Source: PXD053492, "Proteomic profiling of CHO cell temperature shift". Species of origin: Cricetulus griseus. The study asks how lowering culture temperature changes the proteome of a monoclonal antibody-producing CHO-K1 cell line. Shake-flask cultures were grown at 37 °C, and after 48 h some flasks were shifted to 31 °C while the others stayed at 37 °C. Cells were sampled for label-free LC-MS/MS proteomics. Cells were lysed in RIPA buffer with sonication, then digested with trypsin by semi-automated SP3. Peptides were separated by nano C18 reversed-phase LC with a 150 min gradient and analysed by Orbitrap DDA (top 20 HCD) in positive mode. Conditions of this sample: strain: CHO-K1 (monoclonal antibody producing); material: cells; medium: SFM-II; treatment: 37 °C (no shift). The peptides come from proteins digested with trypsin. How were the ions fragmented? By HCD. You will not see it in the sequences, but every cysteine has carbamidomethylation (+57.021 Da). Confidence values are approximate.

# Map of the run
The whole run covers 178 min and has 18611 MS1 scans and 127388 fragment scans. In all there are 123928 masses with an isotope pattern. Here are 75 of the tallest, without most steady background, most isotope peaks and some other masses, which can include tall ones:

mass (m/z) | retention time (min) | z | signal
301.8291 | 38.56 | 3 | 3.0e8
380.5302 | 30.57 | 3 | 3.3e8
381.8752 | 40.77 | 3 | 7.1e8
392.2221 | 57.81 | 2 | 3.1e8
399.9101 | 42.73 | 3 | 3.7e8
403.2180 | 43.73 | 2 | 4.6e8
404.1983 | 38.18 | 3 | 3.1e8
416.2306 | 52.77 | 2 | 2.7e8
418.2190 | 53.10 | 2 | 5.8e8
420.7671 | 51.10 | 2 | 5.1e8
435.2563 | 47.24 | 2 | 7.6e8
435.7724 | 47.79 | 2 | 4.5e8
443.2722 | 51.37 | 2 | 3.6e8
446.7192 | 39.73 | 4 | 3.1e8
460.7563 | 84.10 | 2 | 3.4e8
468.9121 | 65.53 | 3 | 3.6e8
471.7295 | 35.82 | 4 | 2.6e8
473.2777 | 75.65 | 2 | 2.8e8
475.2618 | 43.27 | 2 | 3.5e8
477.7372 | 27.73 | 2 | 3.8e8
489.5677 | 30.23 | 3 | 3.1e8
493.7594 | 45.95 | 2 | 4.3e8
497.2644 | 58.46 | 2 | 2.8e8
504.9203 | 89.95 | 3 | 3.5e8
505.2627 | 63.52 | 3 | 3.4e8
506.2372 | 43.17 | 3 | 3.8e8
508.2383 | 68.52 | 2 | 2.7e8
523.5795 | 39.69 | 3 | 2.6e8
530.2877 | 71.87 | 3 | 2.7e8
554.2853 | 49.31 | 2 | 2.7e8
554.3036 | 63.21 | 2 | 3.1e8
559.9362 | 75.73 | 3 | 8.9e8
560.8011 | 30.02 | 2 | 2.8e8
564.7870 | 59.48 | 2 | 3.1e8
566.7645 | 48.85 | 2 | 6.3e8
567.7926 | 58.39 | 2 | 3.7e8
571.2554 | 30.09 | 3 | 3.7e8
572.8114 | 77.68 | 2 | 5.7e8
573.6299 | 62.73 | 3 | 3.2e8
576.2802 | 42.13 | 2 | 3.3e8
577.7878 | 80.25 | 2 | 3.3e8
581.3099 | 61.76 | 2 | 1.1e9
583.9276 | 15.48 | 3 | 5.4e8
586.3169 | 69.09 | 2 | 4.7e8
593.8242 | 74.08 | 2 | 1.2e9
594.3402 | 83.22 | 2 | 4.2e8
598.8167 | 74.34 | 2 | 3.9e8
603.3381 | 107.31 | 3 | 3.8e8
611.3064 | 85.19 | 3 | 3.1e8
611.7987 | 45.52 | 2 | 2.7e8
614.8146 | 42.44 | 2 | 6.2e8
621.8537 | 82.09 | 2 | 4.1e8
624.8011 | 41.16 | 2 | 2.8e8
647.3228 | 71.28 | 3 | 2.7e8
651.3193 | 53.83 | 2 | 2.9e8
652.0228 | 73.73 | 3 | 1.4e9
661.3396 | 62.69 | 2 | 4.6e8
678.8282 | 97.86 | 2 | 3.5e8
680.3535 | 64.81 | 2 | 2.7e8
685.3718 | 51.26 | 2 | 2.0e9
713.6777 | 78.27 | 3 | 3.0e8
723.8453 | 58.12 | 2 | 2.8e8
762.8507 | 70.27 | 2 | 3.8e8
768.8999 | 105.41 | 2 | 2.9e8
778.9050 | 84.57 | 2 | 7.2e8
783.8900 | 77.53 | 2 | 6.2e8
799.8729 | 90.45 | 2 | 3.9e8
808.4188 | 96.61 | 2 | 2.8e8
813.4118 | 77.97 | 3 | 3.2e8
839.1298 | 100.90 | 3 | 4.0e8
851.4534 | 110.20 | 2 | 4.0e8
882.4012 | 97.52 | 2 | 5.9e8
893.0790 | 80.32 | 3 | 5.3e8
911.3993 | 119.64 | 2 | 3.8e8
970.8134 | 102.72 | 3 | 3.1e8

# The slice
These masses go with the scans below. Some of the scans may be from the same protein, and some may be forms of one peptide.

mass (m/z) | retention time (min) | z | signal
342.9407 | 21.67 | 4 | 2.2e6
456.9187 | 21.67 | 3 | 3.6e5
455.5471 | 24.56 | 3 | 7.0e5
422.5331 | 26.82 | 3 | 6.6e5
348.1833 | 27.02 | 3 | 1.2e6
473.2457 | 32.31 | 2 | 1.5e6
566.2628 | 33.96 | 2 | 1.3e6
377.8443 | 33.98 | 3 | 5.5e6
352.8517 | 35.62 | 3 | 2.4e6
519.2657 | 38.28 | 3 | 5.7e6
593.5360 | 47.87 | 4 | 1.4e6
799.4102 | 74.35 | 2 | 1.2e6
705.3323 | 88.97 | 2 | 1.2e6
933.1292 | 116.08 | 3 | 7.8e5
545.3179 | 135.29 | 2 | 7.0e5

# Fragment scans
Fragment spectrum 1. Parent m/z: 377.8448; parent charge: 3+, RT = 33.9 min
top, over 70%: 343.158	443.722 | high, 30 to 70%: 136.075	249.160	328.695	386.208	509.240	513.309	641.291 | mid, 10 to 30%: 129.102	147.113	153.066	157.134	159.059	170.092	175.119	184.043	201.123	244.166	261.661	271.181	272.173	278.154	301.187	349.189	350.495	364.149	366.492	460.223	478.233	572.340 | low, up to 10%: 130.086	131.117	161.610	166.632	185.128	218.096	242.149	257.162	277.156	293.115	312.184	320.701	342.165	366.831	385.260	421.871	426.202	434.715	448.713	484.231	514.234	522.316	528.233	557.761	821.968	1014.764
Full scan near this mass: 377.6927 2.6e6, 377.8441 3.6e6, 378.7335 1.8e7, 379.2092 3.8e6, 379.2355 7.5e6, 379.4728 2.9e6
Peak assignments: y1 at 175.119, a2 at 218.096, y4(2+) at 271.181, y2 at 272.173, y5(2+) at 328.695, y3 at 385.260, y6(2+) at 386.208, y7-H2O(2+) at 434.715, y7(2+) at 443.722, y8(2+) at 509.240
Assignment: NMDDDRIPR (prob. 0.99)
Source protein: Eukaryotic translation initiation factor 3 subunit A (Eif3a, A0A8C2LEX6)

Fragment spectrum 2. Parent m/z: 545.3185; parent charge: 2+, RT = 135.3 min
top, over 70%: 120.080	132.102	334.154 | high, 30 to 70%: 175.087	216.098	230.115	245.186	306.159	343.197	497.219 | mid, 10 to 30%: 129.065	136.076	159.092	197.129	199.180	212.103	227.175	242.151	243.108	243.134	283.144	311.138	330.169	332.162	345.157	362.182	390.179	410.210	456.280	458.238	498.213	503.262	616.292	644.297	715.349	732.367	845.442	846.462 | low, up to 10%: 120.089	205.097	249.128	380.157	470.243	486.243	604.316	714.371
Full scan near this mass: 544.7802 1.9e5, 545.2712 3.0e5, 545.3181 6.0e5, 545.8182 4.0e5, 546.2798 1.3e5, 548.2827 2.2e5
Peak assignments: F immonium at 120.080, b2 at 129.065, y1 at 132.102, y2-H2O at 227.175, b3 at 243.108, y2 at 245.186, int. ITQ at 343.197, a4 at 362.182, b4 at 390.179, int. ITQI at 456.280, b5-NH3 at 486.243, b5 at 503.262, b6 at 604.316, b7-NH3 at 715.349, b7 at 732.367, b8 at 845.442
Assignment: GANFITQILL (prob. 0.99)
Source protein: Dolichol-phosphate mannosyltransferase subunit 1 (DPM1, Q9WU83)

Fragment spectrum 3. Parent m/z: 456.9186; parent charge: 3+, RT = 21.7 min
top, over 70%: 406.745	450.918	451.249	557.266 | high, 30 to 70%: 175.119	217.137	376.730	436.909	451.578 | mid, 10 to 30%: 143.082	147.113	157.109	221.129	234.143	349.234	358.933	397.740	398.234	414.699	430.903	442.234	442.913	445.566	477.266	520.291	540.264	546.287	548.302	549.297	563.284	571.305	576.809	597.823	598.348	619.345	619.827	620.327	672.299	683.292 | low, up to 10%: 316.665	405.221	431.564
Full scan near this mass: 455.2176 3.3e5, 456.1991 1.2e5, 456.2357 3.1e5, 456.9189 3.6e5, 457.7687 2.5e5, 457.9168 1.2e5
Peak assignments: y1-H2O at 157.109, y1 at 175.119, y5(2+) at 349.234, y6-H2O(2+) at 397.740, y6-NH3(2+) at 398.234, y6(2+) at 406.745, b7(2+) at 414.699, b4 at 442.234, precursor-H2O(3+) at 450.918, precursor-NH3(3+) at 451.249, b5 at 557.266, b10(2+) at 597.823, b6 at 672.299
Assignment: RGLDDDRPLRR (prob. 0.99)
Source protein: Eukaryotic translation initiation factor 3 subunit A (Eif3a, A0A8C2LEX6)

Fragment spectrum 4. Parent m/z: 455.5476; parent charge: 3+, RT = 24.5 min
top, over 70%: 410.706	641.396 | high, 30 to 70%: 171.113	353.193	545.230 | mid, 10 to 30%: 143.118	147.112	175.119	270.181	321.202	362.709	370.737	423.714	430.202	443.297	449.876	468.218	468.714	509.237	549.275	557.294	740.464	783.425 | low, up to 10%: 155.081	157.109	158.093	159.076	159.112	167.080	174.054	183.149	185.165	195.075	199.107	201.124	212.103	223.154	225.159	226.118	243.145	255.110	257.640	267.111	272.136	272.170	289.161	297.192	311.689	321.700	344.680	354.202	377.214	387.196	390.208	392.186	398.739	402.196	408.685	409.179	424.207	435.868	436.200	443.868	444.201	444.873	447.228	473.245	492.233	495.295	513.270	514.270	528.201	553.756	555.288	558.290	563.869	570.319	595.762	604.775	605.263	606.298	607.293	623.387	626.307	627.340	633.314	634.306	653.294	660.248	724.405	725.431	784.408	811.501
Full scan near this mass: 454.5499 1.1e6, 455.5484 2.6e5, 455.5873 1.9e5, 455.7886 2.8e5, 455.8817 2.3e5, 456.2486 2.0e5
Peak assignments: y1-H2O at 157.109, b3(2+) at 158.093, y1 at 175.119, y5-NH3(2+) at 344.680, y5(2+) at 353.193, y6-NH3(2+) at 402.196, b7(2+) at 408.685, y6(2+) at 410.706, b4 at 430.202, precursor-NH3(3+) at 449.876, y7(2+) at 468.218, b5-NH3 at 528.201, b5 at 545.230, y4 at 549.275, b10(2+) at 595.762, y10(2+) at 604.775, b6 at 660.248
Assignment: RGTDDDRPSW(kyn)R (prob. 0.85)
Source protein: Eukaryotic translation initiation factor 3 subunit A (Eif3a, A0A8C2LEX6)

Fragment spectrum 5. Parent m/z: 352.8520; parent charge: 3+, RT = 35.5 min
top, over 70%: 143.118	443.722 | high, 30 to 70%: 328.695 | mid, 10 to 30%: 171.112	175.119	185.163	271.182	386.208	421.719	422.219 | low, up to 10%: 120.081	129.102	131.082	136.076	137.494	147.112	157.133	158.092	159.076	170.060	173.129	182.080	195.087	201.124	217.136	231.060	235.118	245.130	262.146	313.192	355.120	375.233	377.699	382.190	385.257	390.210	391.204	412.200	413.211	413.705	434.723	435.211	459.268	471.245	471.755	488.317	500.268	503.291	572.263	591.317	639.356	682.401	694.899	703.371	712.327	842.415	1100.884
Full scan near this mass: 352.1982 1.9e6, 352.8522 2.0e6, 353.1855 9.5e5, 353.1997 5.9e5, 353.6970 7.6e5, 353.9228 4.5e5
Peak assignments: a2 at 143.118, y1-NH3 at 158.092, b2 at 171.112, y1 at 175.119, int. DD at 231.060, y4(2+) at 271.182, y5(2+) at 328.695, y6-NH3(2+) at 377.699, y3 at 385.257, y6(2+) at 386.208, y7-H2O(2+) at 434.723, y7-NH3(2+) at 435.211, y7(2+) at 443.722, y8(2+) at 500.268, y5-NH3 at 639.356
Assignment: GLDDDRPLR (prob. 0.99)
Source protein: Eukaryotic translation initiation factor 3 subunit A (Eif3a, A0A8C2LEX6)

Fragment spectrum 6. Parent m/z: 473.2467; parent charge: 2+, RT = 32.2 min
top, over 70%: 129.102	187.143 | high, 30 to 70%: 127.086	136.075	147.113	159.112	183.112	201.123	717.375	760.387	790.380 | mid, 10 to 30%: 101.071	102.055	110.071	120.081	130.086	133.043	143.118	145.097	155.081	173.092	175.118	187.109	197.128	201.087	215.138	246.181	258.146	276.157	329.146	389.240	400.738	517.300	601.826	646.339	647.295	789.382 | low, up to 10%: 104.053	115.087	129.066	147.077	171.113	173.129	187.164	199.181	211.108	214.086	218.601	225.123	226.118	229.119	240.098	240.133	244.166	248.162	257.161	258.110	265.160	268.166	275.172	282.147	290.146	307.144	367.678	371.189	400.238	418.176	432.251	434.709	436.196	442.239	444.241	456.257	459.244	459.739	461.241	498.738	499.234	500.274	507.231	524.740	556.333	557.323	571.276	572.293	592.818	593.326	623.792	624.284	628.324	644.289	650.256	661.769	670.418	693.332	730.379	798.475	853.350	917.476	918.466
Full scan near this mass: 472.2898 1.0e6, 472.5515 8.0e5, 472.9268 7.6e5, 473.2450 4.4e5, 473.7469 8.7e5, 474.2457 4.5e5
Peak assignments: Q immonium at 101.071, a1 at 102.055, y1-H2O at 129.102, y1-NH3 at 130.086, y1 at 147.113, a2 at 201.123, b2-H2O at 211.108, b2 at 229.119, y2-H2O at 258.146, y2 at 276.157, b3-H2O at 282.147, y3 at 389.240, y4-NH3 at 500.274, y4 at 517.300, y5-H2O at 628.324, y5 at 646.339, y6 at 717.375
Assignment: EVAEQLEK (prob. 0.99)
Source protein: Dolichol-phosphate mannosyltransferase subunit 1 (DPM1, Q9WU83)

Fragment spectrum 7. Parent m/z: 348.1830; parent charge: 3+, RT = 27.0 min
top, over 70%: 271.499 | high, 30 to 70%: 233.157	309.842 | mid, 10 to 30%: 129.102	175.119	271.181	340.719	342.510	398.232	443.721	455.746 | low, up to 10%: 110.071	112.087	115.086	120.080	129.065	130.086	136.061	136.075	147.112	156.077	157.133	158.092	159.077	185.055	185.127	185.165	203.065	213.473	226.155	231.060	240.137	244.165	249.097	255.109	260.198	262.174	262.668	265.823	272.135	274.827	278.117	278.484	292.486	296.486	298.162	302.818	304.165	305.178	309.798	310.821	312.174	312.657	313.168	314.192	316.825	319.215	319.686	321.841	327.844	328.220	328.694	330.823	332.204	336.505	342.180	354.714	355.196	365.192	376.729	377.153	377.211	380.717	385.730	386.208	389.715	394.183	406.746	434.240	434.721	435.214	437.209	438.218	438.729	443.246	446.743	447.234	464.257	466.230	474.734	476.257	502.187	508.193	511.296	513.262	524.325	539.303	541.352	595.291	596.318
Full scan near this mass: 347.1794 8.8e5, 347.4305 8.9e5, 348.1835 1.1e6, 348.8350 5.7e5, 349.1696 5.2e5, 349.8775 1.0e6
Peak assignments: R-NH3 immonium at 112.087, y1-NH3 at 158.092, y1 at 175.119, a2 at 203.065, b2 at 231.060, y5(3+) at 233.157, y4-NH3(2+) at 262.668, y4(2+) at 271.181, y6(3+) at 271.499, y7(3+) at 309.842, y2-NH3 at 314.192, y5-NH3(2+) at 340.719, precursor-H2O(3+) at 342.180, precursor-NH3(3+) at 342.510, y6-NH3(2+) at 398.232, y6(2+) at 406.746, b7(2+) at 434.721, y7-NH3(2+) at 455.746, y7(2+) at 464.257, b4 at 502.187, y4-NH3 at 524.325, y4 at 541.352
Assignment: DDDRIPRR (prob. 0.90)
Source protein: Eukaryotic translation initiation factor 3 subunit A (Eif3a, A0A8C2LEX6)

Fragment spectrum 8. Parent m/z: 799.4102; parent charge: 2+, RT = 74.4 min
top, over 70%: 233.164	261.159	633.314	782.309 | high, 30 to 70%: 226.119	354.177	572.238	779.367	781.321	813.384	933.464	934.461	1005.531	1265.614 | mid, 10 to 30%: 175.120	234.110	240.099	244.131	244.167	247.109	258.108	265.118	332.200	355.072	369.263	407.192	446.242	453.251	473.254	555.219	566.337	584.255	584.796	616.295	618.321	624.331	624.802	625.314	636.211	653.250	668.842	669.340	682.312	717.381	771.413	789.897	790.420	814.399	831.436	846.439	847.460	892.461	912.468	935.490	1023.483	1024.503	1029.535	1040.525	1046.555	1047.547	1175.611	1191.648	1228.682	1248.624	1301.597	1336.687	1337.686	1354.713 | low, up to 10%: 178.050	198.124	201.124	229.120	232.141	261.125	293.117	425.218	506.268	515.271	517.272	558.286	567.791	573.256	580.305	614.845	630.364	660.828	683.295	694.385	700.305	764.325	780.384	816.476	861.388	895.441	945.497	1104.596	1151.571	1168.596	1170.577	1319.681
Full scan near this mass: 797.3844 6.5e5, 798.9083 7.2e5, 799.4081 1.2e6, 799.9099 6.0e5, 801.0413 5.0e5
Peak assignments: y1 at 175.120, b2-H2O at 226.119, b2 at 244.131, b3 at 407.192, y11-H2O(2+) at 668.842, y11-NH3(2+) at 669.340, y5 at 682.312, y6 at 779.367, precursor-H2O(2+) at 790.420, y7 at 892.461, y8 at 1005.531, y9 at 1104.596, y10 at 1191.648, y11-H2O at 1336.687, y11-NH3 at 1337.686, y11 at 1354.713
Assignment: DKYSVLLPTYNER (prob. 0.95)
Source protein: Dolichol-phosphate mannosyltransferase subunit 1 (DPM1, Q9WU83)

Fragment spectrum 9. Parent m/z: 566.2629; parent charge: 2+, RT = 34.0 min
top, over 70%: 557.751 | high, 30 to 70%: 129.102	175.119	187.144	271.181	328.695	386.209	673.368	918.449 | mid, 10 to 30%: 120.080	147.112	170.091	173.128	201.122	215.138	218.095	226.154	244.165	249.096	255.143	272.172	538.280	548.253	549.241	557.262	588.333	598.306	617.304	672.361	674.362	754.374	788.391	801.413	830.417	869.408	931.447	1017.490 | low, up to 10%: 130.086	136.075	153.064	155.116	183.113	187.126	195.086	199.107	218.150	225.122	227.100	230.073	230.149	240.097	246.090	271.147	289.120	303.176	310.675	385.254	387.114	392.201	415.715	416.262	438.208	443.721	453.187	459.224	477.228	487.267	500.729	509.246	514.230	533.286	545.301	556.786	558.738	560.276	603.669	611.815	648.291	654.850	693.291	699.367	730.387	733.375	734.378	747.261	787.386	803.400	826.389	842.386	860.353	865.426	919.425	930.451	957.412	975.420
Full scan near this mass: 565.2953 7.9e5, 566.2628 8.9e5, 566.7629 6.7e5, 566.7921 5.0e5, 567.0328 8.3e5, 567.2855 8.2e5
The same neutral mass as scan 1, at another charge and at about the same time. The peaks in common include scan 1's y1, y2, y3, y4(2+), y5(2+), y6(2+), y7(2+) and y8(2+).
Peak assignments: y1 at 175.119, a2 at 218.095, b2 at 246.090, y2-NH3 at 255.143, y4(2+) at 271.181, y2 at 272.172, y5(2+) at 328.695, y3 at 385.254, y6(2+) at 386.209, y7(2+) at 443.721, y8-NH3(2+) at 500.729, y8(2+) at 509.246, precursor-H2O(2+) at 557.262, precursor-NH3(2+) at 557.751, b6 at 747.261, y6-NH3 at 754.374, b7 at 860.353, y7-NH3 at 869.408, b8 at 957.412, y8 at 1017.490
Assignment: NMDDDRIPR (prob. 0.99)
Source protein: Eukaryotic translation initiation factor 3 subunit A (Eif3a, A0A8C2LEX6)

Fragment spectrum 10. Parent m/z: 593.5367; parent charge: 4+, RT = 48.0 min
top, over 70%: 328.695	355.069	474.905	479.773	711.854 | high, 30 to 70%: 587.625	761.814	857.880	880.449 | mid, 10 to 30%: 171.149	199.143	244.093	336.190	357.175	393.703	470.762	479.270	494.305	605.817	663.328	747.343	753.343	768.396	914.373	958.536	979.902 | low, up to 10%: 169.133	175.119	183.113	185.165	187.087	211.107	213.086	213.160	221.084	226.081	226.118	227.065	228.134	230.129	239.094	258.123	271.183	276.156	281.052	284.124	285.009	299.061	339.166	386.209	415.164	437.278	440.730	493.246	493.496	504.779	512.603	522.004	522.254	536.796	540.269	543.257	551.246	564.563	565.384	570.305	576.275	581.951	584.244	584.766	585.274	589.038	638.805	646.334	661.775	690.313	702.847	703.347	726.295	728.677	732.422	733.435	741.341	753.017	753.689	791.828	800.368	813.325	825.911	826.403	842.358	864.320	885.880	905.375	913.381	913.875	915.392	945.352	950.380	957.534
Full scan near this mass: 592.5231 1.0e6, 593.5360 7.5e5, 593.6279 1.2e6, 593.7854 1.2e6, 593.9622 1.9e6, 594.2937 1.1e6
Peak assignments: y1 at 175.119, y4(2+) at 271.183, y5(2+) at 328.695, y6(2+) at 386.209, y17(4+) at 522.004, y17(4+) isotope at 522.254, y9(2+) at 570.305, precursor-NH3(4+) at 589.038, y19(3+) at 753.017, b14(2+) at 800.368, b15(2+) at 857.880, b16(2+) at 915.392
Assignment: LGDDEERESSLRPDDDRIPR as its M+1 isotope (prob. 0.55)
Source protein: Eukaryotic translation initiation factor 3 subunit A (Eif3a, A0A8C2LEX6), if the peptide is right

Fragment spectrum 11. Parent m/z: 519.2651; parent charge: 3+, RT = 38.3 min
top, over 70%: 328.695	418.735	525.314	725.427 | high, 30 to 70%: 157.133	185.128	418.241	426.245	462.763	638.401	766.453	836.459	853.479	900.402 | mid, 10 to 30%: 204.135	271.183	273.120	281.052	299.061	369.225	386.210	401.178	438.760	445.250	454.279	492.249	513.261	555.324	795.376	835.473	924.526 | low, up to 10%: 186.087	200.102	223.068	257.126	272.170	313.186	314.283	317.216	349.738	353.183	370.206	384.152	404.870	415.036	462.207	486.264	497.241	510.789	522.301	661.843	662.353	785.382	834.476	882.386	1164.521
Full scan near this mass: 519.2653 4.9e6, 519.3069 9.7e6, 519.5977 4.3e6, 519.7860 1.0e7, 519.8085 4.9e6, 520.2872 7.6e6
Peak assignments: y4(2+) at 271.183, y2 at 272.170, y5(2+) at 328.695, y6(2+) at 386.210, y8(2+) at 492.249, precursor-H2O(3+) at 513.261, y11-NH3(2+) at 661.843, b7 at 785.382, b8-H2O at 882.386, b8 at 900.402
Assignment: ESSLRPDDDRIPR (prob. 0.90)
Source protein: Eukaryotic translation initiation factor 3 subunit A (Eif3a, A0A8C2LEX6)
Likely co-fragmented peptide: LAQGLTHLGK, 2+, precursor 519.31. Ions: b2 at 185.128, y2 at 204.135, b3 at 313.186, y3 at 317.216, b4 at 370.206, y4 at 454.279, y5 at 555.324, y7 at 725.427, y9 at 924.526

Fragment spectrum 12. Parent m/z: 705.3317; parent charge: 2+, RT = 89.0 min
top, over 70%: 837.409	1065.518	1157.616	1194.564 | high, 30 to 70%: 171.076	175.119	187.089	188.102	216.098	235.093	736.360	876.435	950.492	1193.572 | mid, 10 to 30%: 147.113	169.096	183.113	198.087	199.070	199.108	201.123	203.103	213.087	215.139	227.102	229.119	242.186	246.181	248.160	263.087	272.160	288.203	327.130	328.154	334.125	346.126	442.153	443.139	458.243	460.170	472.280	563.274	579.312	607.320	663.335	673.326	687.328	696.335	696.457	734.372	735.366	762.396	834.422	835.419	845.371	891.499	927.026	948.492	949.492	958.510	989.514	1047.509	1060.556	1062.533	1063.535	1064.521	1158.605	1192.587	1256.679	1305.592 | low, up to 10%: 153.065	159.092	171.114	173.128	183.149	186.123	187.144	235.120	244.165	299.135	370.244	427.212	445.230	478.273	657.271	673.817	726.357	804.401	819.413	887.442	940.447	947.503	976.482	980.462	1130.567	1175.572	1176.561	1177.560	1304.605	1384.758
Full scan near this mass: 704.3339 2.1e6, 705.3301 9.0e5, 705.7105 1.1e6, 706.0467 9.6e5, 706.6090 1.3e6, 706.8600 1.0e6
Peak assignments: W immonium at 159.092, y1 at 175.119, a2 at 188.102, b2-H2O at 198.087, b2-NH3 at 199.070, b2 at 216.098, y2 at 288.203, b3-H2O at 327.130, int. TED at 346.126, b4-H2O at 442.153, b4-NH3 at 443.139, b4 at 460.170, y3 at 478.273, y4 at 607.320, b6-NH3 at 657.271, y5 at 736.360, y6 at 837.409, y7 at 950.492, y8-H2O at 1047.509, y8 at 1065.518, y9-H2O at 1176.561, y9-H2O isotope at 1177.560, y9 at 1194.564
Assignment: NTEDLTEEW(kyn)LR (prob. 0.90)
Source protein: Glia maturation factor (Gmfb, A0A9J7J577)

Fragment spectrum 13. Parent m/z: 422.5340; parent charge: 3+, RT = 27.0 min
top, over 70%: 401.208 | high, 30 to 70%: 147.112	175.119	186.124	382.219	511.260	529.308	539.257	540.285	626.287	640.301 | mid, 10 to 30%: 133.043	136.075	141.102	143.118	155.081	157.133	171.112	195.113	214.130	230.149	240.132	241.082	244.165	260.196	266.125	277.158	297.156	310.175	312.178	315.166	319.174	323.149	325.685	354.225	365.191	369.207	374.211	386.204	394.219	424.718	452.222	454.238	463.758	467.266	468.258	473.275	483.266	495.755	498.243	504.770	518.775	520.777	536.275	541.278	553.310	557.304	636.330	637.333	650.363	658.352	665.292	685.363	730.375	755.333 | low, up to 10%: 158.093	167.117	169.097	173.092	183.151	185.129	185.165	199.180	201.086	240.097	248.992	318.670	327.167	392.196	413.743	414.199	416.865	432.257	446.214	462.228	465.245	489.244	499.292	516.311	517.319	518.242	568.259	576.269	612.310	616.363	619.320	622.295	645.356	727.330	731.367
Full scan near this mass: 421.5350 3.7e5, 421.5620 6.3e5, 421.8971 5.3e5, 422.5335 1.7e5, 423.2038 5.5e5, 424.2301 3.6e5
Peak assignments: y1-NH3 at 158.093, y1 at 175.119, b2 at 214.130, a4 at 354.225, y2 at 365.191, b4 at 382.219, y3 at 452.222, a5 at 483.266, b5 at 511.260, y4 at 539.257, a6 at 612.310, b6-H2O at 622.295, y5 at 626.287, b6 at 640.301, b7 at 727.330, y6 at 755.333
Assignment: RGPAEESSSW(kyn)R (prob. 0.90)
Source protein: Eukaryotic translation initiation factor 3 subunit A (Eif3a, A0A8C2LEX6)

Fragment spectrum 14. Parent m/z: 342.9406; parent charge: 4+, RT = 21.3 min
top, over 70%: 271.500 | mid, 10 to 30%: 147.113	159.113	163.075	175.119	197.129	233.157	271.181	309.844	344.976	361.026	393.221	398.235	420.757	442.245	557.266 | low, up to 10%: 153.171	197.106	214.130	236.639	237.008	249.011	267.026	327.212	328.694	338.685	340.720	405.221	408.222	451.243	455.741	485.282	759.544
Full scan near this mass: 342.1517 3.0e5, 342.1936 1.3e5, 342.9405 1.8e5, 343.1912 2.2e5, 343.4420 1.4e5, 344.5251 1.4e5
Same neutral mass as scan 3, at another charge and at about the same time. The peaks in common include that scan's b4, b5 and y1.
Peak assignments: y1 at 175.119, b2-NH3 at 197.106, b2 at 214.130, y5(3+) at 233.157, y4(2+) at 271.181, y6(3+) at 271.500, y7(3+) at 309.844, b3 at 327.212, precursor-NH3(4+) at 338.685, y5-NH3(2+) at 340.720, y6-NH3(2+) at 398.235, b4 at 442.245, y7-NH3(2+) at 455.741, b5 at 557.266
Assignment: RGLDDDRPLRR (prob. 0.99)
Source protein: Eukaryotic translation initiation factor 3 subunit A (Eif3a, A0A8C2LEX6)

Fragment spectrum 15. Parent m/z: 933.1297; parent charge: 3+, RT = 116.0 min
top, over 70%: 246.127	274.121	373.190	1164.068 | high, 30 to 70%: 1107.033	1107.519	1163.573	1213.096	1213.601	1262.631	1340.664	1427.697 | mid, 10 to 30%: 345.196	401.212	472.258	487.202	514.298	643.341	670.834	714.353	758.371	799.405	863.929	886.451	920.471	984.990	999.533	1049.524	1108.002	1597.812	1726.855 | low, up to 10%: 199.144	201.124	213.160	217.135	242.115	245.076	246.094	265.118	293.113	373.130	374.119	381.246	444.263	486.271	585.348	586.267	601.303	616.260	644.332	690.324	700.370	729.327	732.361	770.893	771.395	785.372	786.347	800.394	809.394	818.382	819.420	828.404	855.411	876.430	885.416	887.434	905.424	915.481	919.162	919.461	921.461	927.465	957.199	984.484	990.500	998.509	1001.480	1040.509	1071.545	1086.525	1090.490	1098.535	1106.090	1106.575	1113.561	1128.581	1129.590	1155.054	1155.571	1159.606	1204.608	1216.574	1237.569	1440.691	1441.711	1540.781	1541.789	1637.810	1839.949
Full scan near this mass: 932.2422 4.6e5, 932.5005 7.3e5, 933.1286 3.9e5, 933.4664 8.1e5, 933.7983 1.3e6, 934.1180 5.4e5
Peak assignments: int. VV at 199.144, int. IS at 201.124, int. LV at 213.160, int. DE at 245.076, a2 at 246.127, b2 at 274.121, a3 at 345.196, b3 at 373.190, int. DEE at 374.119, y3 at 401.212, a4 at 444.263, b4 at 472.258, int. LDEE at 487.202, y4 at 514.298, b5 at 585.348, y5 at 643.341, y11(2+) at 670.834, b6 at 700.370, y12(2+) at 714.353, y6 at 758.371, y13(2+) at 770.893, y13(2+) isotope at 771.395, y14(2+) at 799.405, y15-NH3(2+) at 855.411, y15(2+) at 863.929, y7 at 886.451, y16(2+) at 920.471, precursor-NH3(3+) at 927.465, y17(2+) at 984.990, y8 at 999.533, y18-H2O(2+) at 1040.509, y18(2+) at 1049.524, b9 at 1071.545, y19(2+) at 1107.033, y9 at 1128.581, y9 isotope at 1129.590, y20-NH3(2+) at 1155.054, y20(2+) at 1163.573, y20(2+) isotope at 1164.068, y21-NH3(2+) at 1204.608, y21(2+) at 1213.096, y21(2+) isotope at 1213.601, y22(2+) at 1262.631, y11 at 1340.664, y12 at 1427.697, y13 at 1540.781, y13 isotope at 1541.789, y14 at 1597.812, y15 at 1726.855, y16 at 1839.949
Assignment: CLVVLDEELEGISPDELKDELPER (prob. 0.99)
Source protein: Glia maturation factor (Gmfb, A0A9J7J577)

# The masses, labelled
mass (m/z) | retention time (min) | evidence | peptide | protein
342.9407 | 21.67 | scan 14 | RGLDDDRPLRR | Eif3a
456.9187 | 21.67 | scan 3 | RGLDDDRPLRR | Eif3a
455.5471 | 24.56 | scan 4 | RGTDDDRPSW(kyn)R | Eif3a
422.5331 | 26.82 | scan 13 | RGPAEESSSW(kyn)R | Eif3a
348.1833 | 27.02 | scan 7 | DDDRIPRR | Eif3a
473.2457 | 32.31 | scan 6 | EVAEQLEK | DPM1
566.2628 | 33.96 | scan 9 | NMDDDRIPR | Eif3a
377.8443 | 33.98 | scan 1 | NMDDDRIPR | Eif3a
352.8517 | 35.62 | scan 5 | GLDDDRPLR | Eif3a
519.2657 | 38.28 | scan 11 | ESSLRPDDDRIPR | Eif3a
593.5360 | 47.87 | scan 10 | LGDDEERESSLRPDDDRIPR as its M+1 isotope (uncertain) | Eif3a, if the peptide is right
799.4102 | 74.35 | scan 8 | DKYSVLLPTYNER | DPM1
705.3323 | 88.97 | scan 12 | NTEDLTEEW(kyn)LR | Gmfb
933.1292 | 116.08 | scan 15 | CLVVLDEELEGISPDELKDELPER | Gmfb
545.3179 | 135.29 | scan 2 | GANFITQILL | DPM1

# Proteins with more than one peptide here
- Scans 1, 3, 4, 5, 7, 9, 11, 13 and 14: 7 peptides of Eukaryotic translation initiation factor 3 subunit A (Eif3a, A0A8C2LEX6). These scans cover residues 947-960, 980-990, 1020-1030, 1132-1140 and 1230-1240 of its 1361 residues. Scan 10 may belong here too.
- Scans 2, 6 and 8: 3 peptides of Dolichol-phosphate mannosyltransferase subunit 1 (DPM1, Q9WU83). These scans cover residues 31-43, 79-86 and 173-182 of its 266 residues.
- Scans 12 and 15: 2 peptides of Glia maturation factor (Gmfb, A0A9J7J577). These scans cover residues 41-64 and 125-135 of its 154 residues.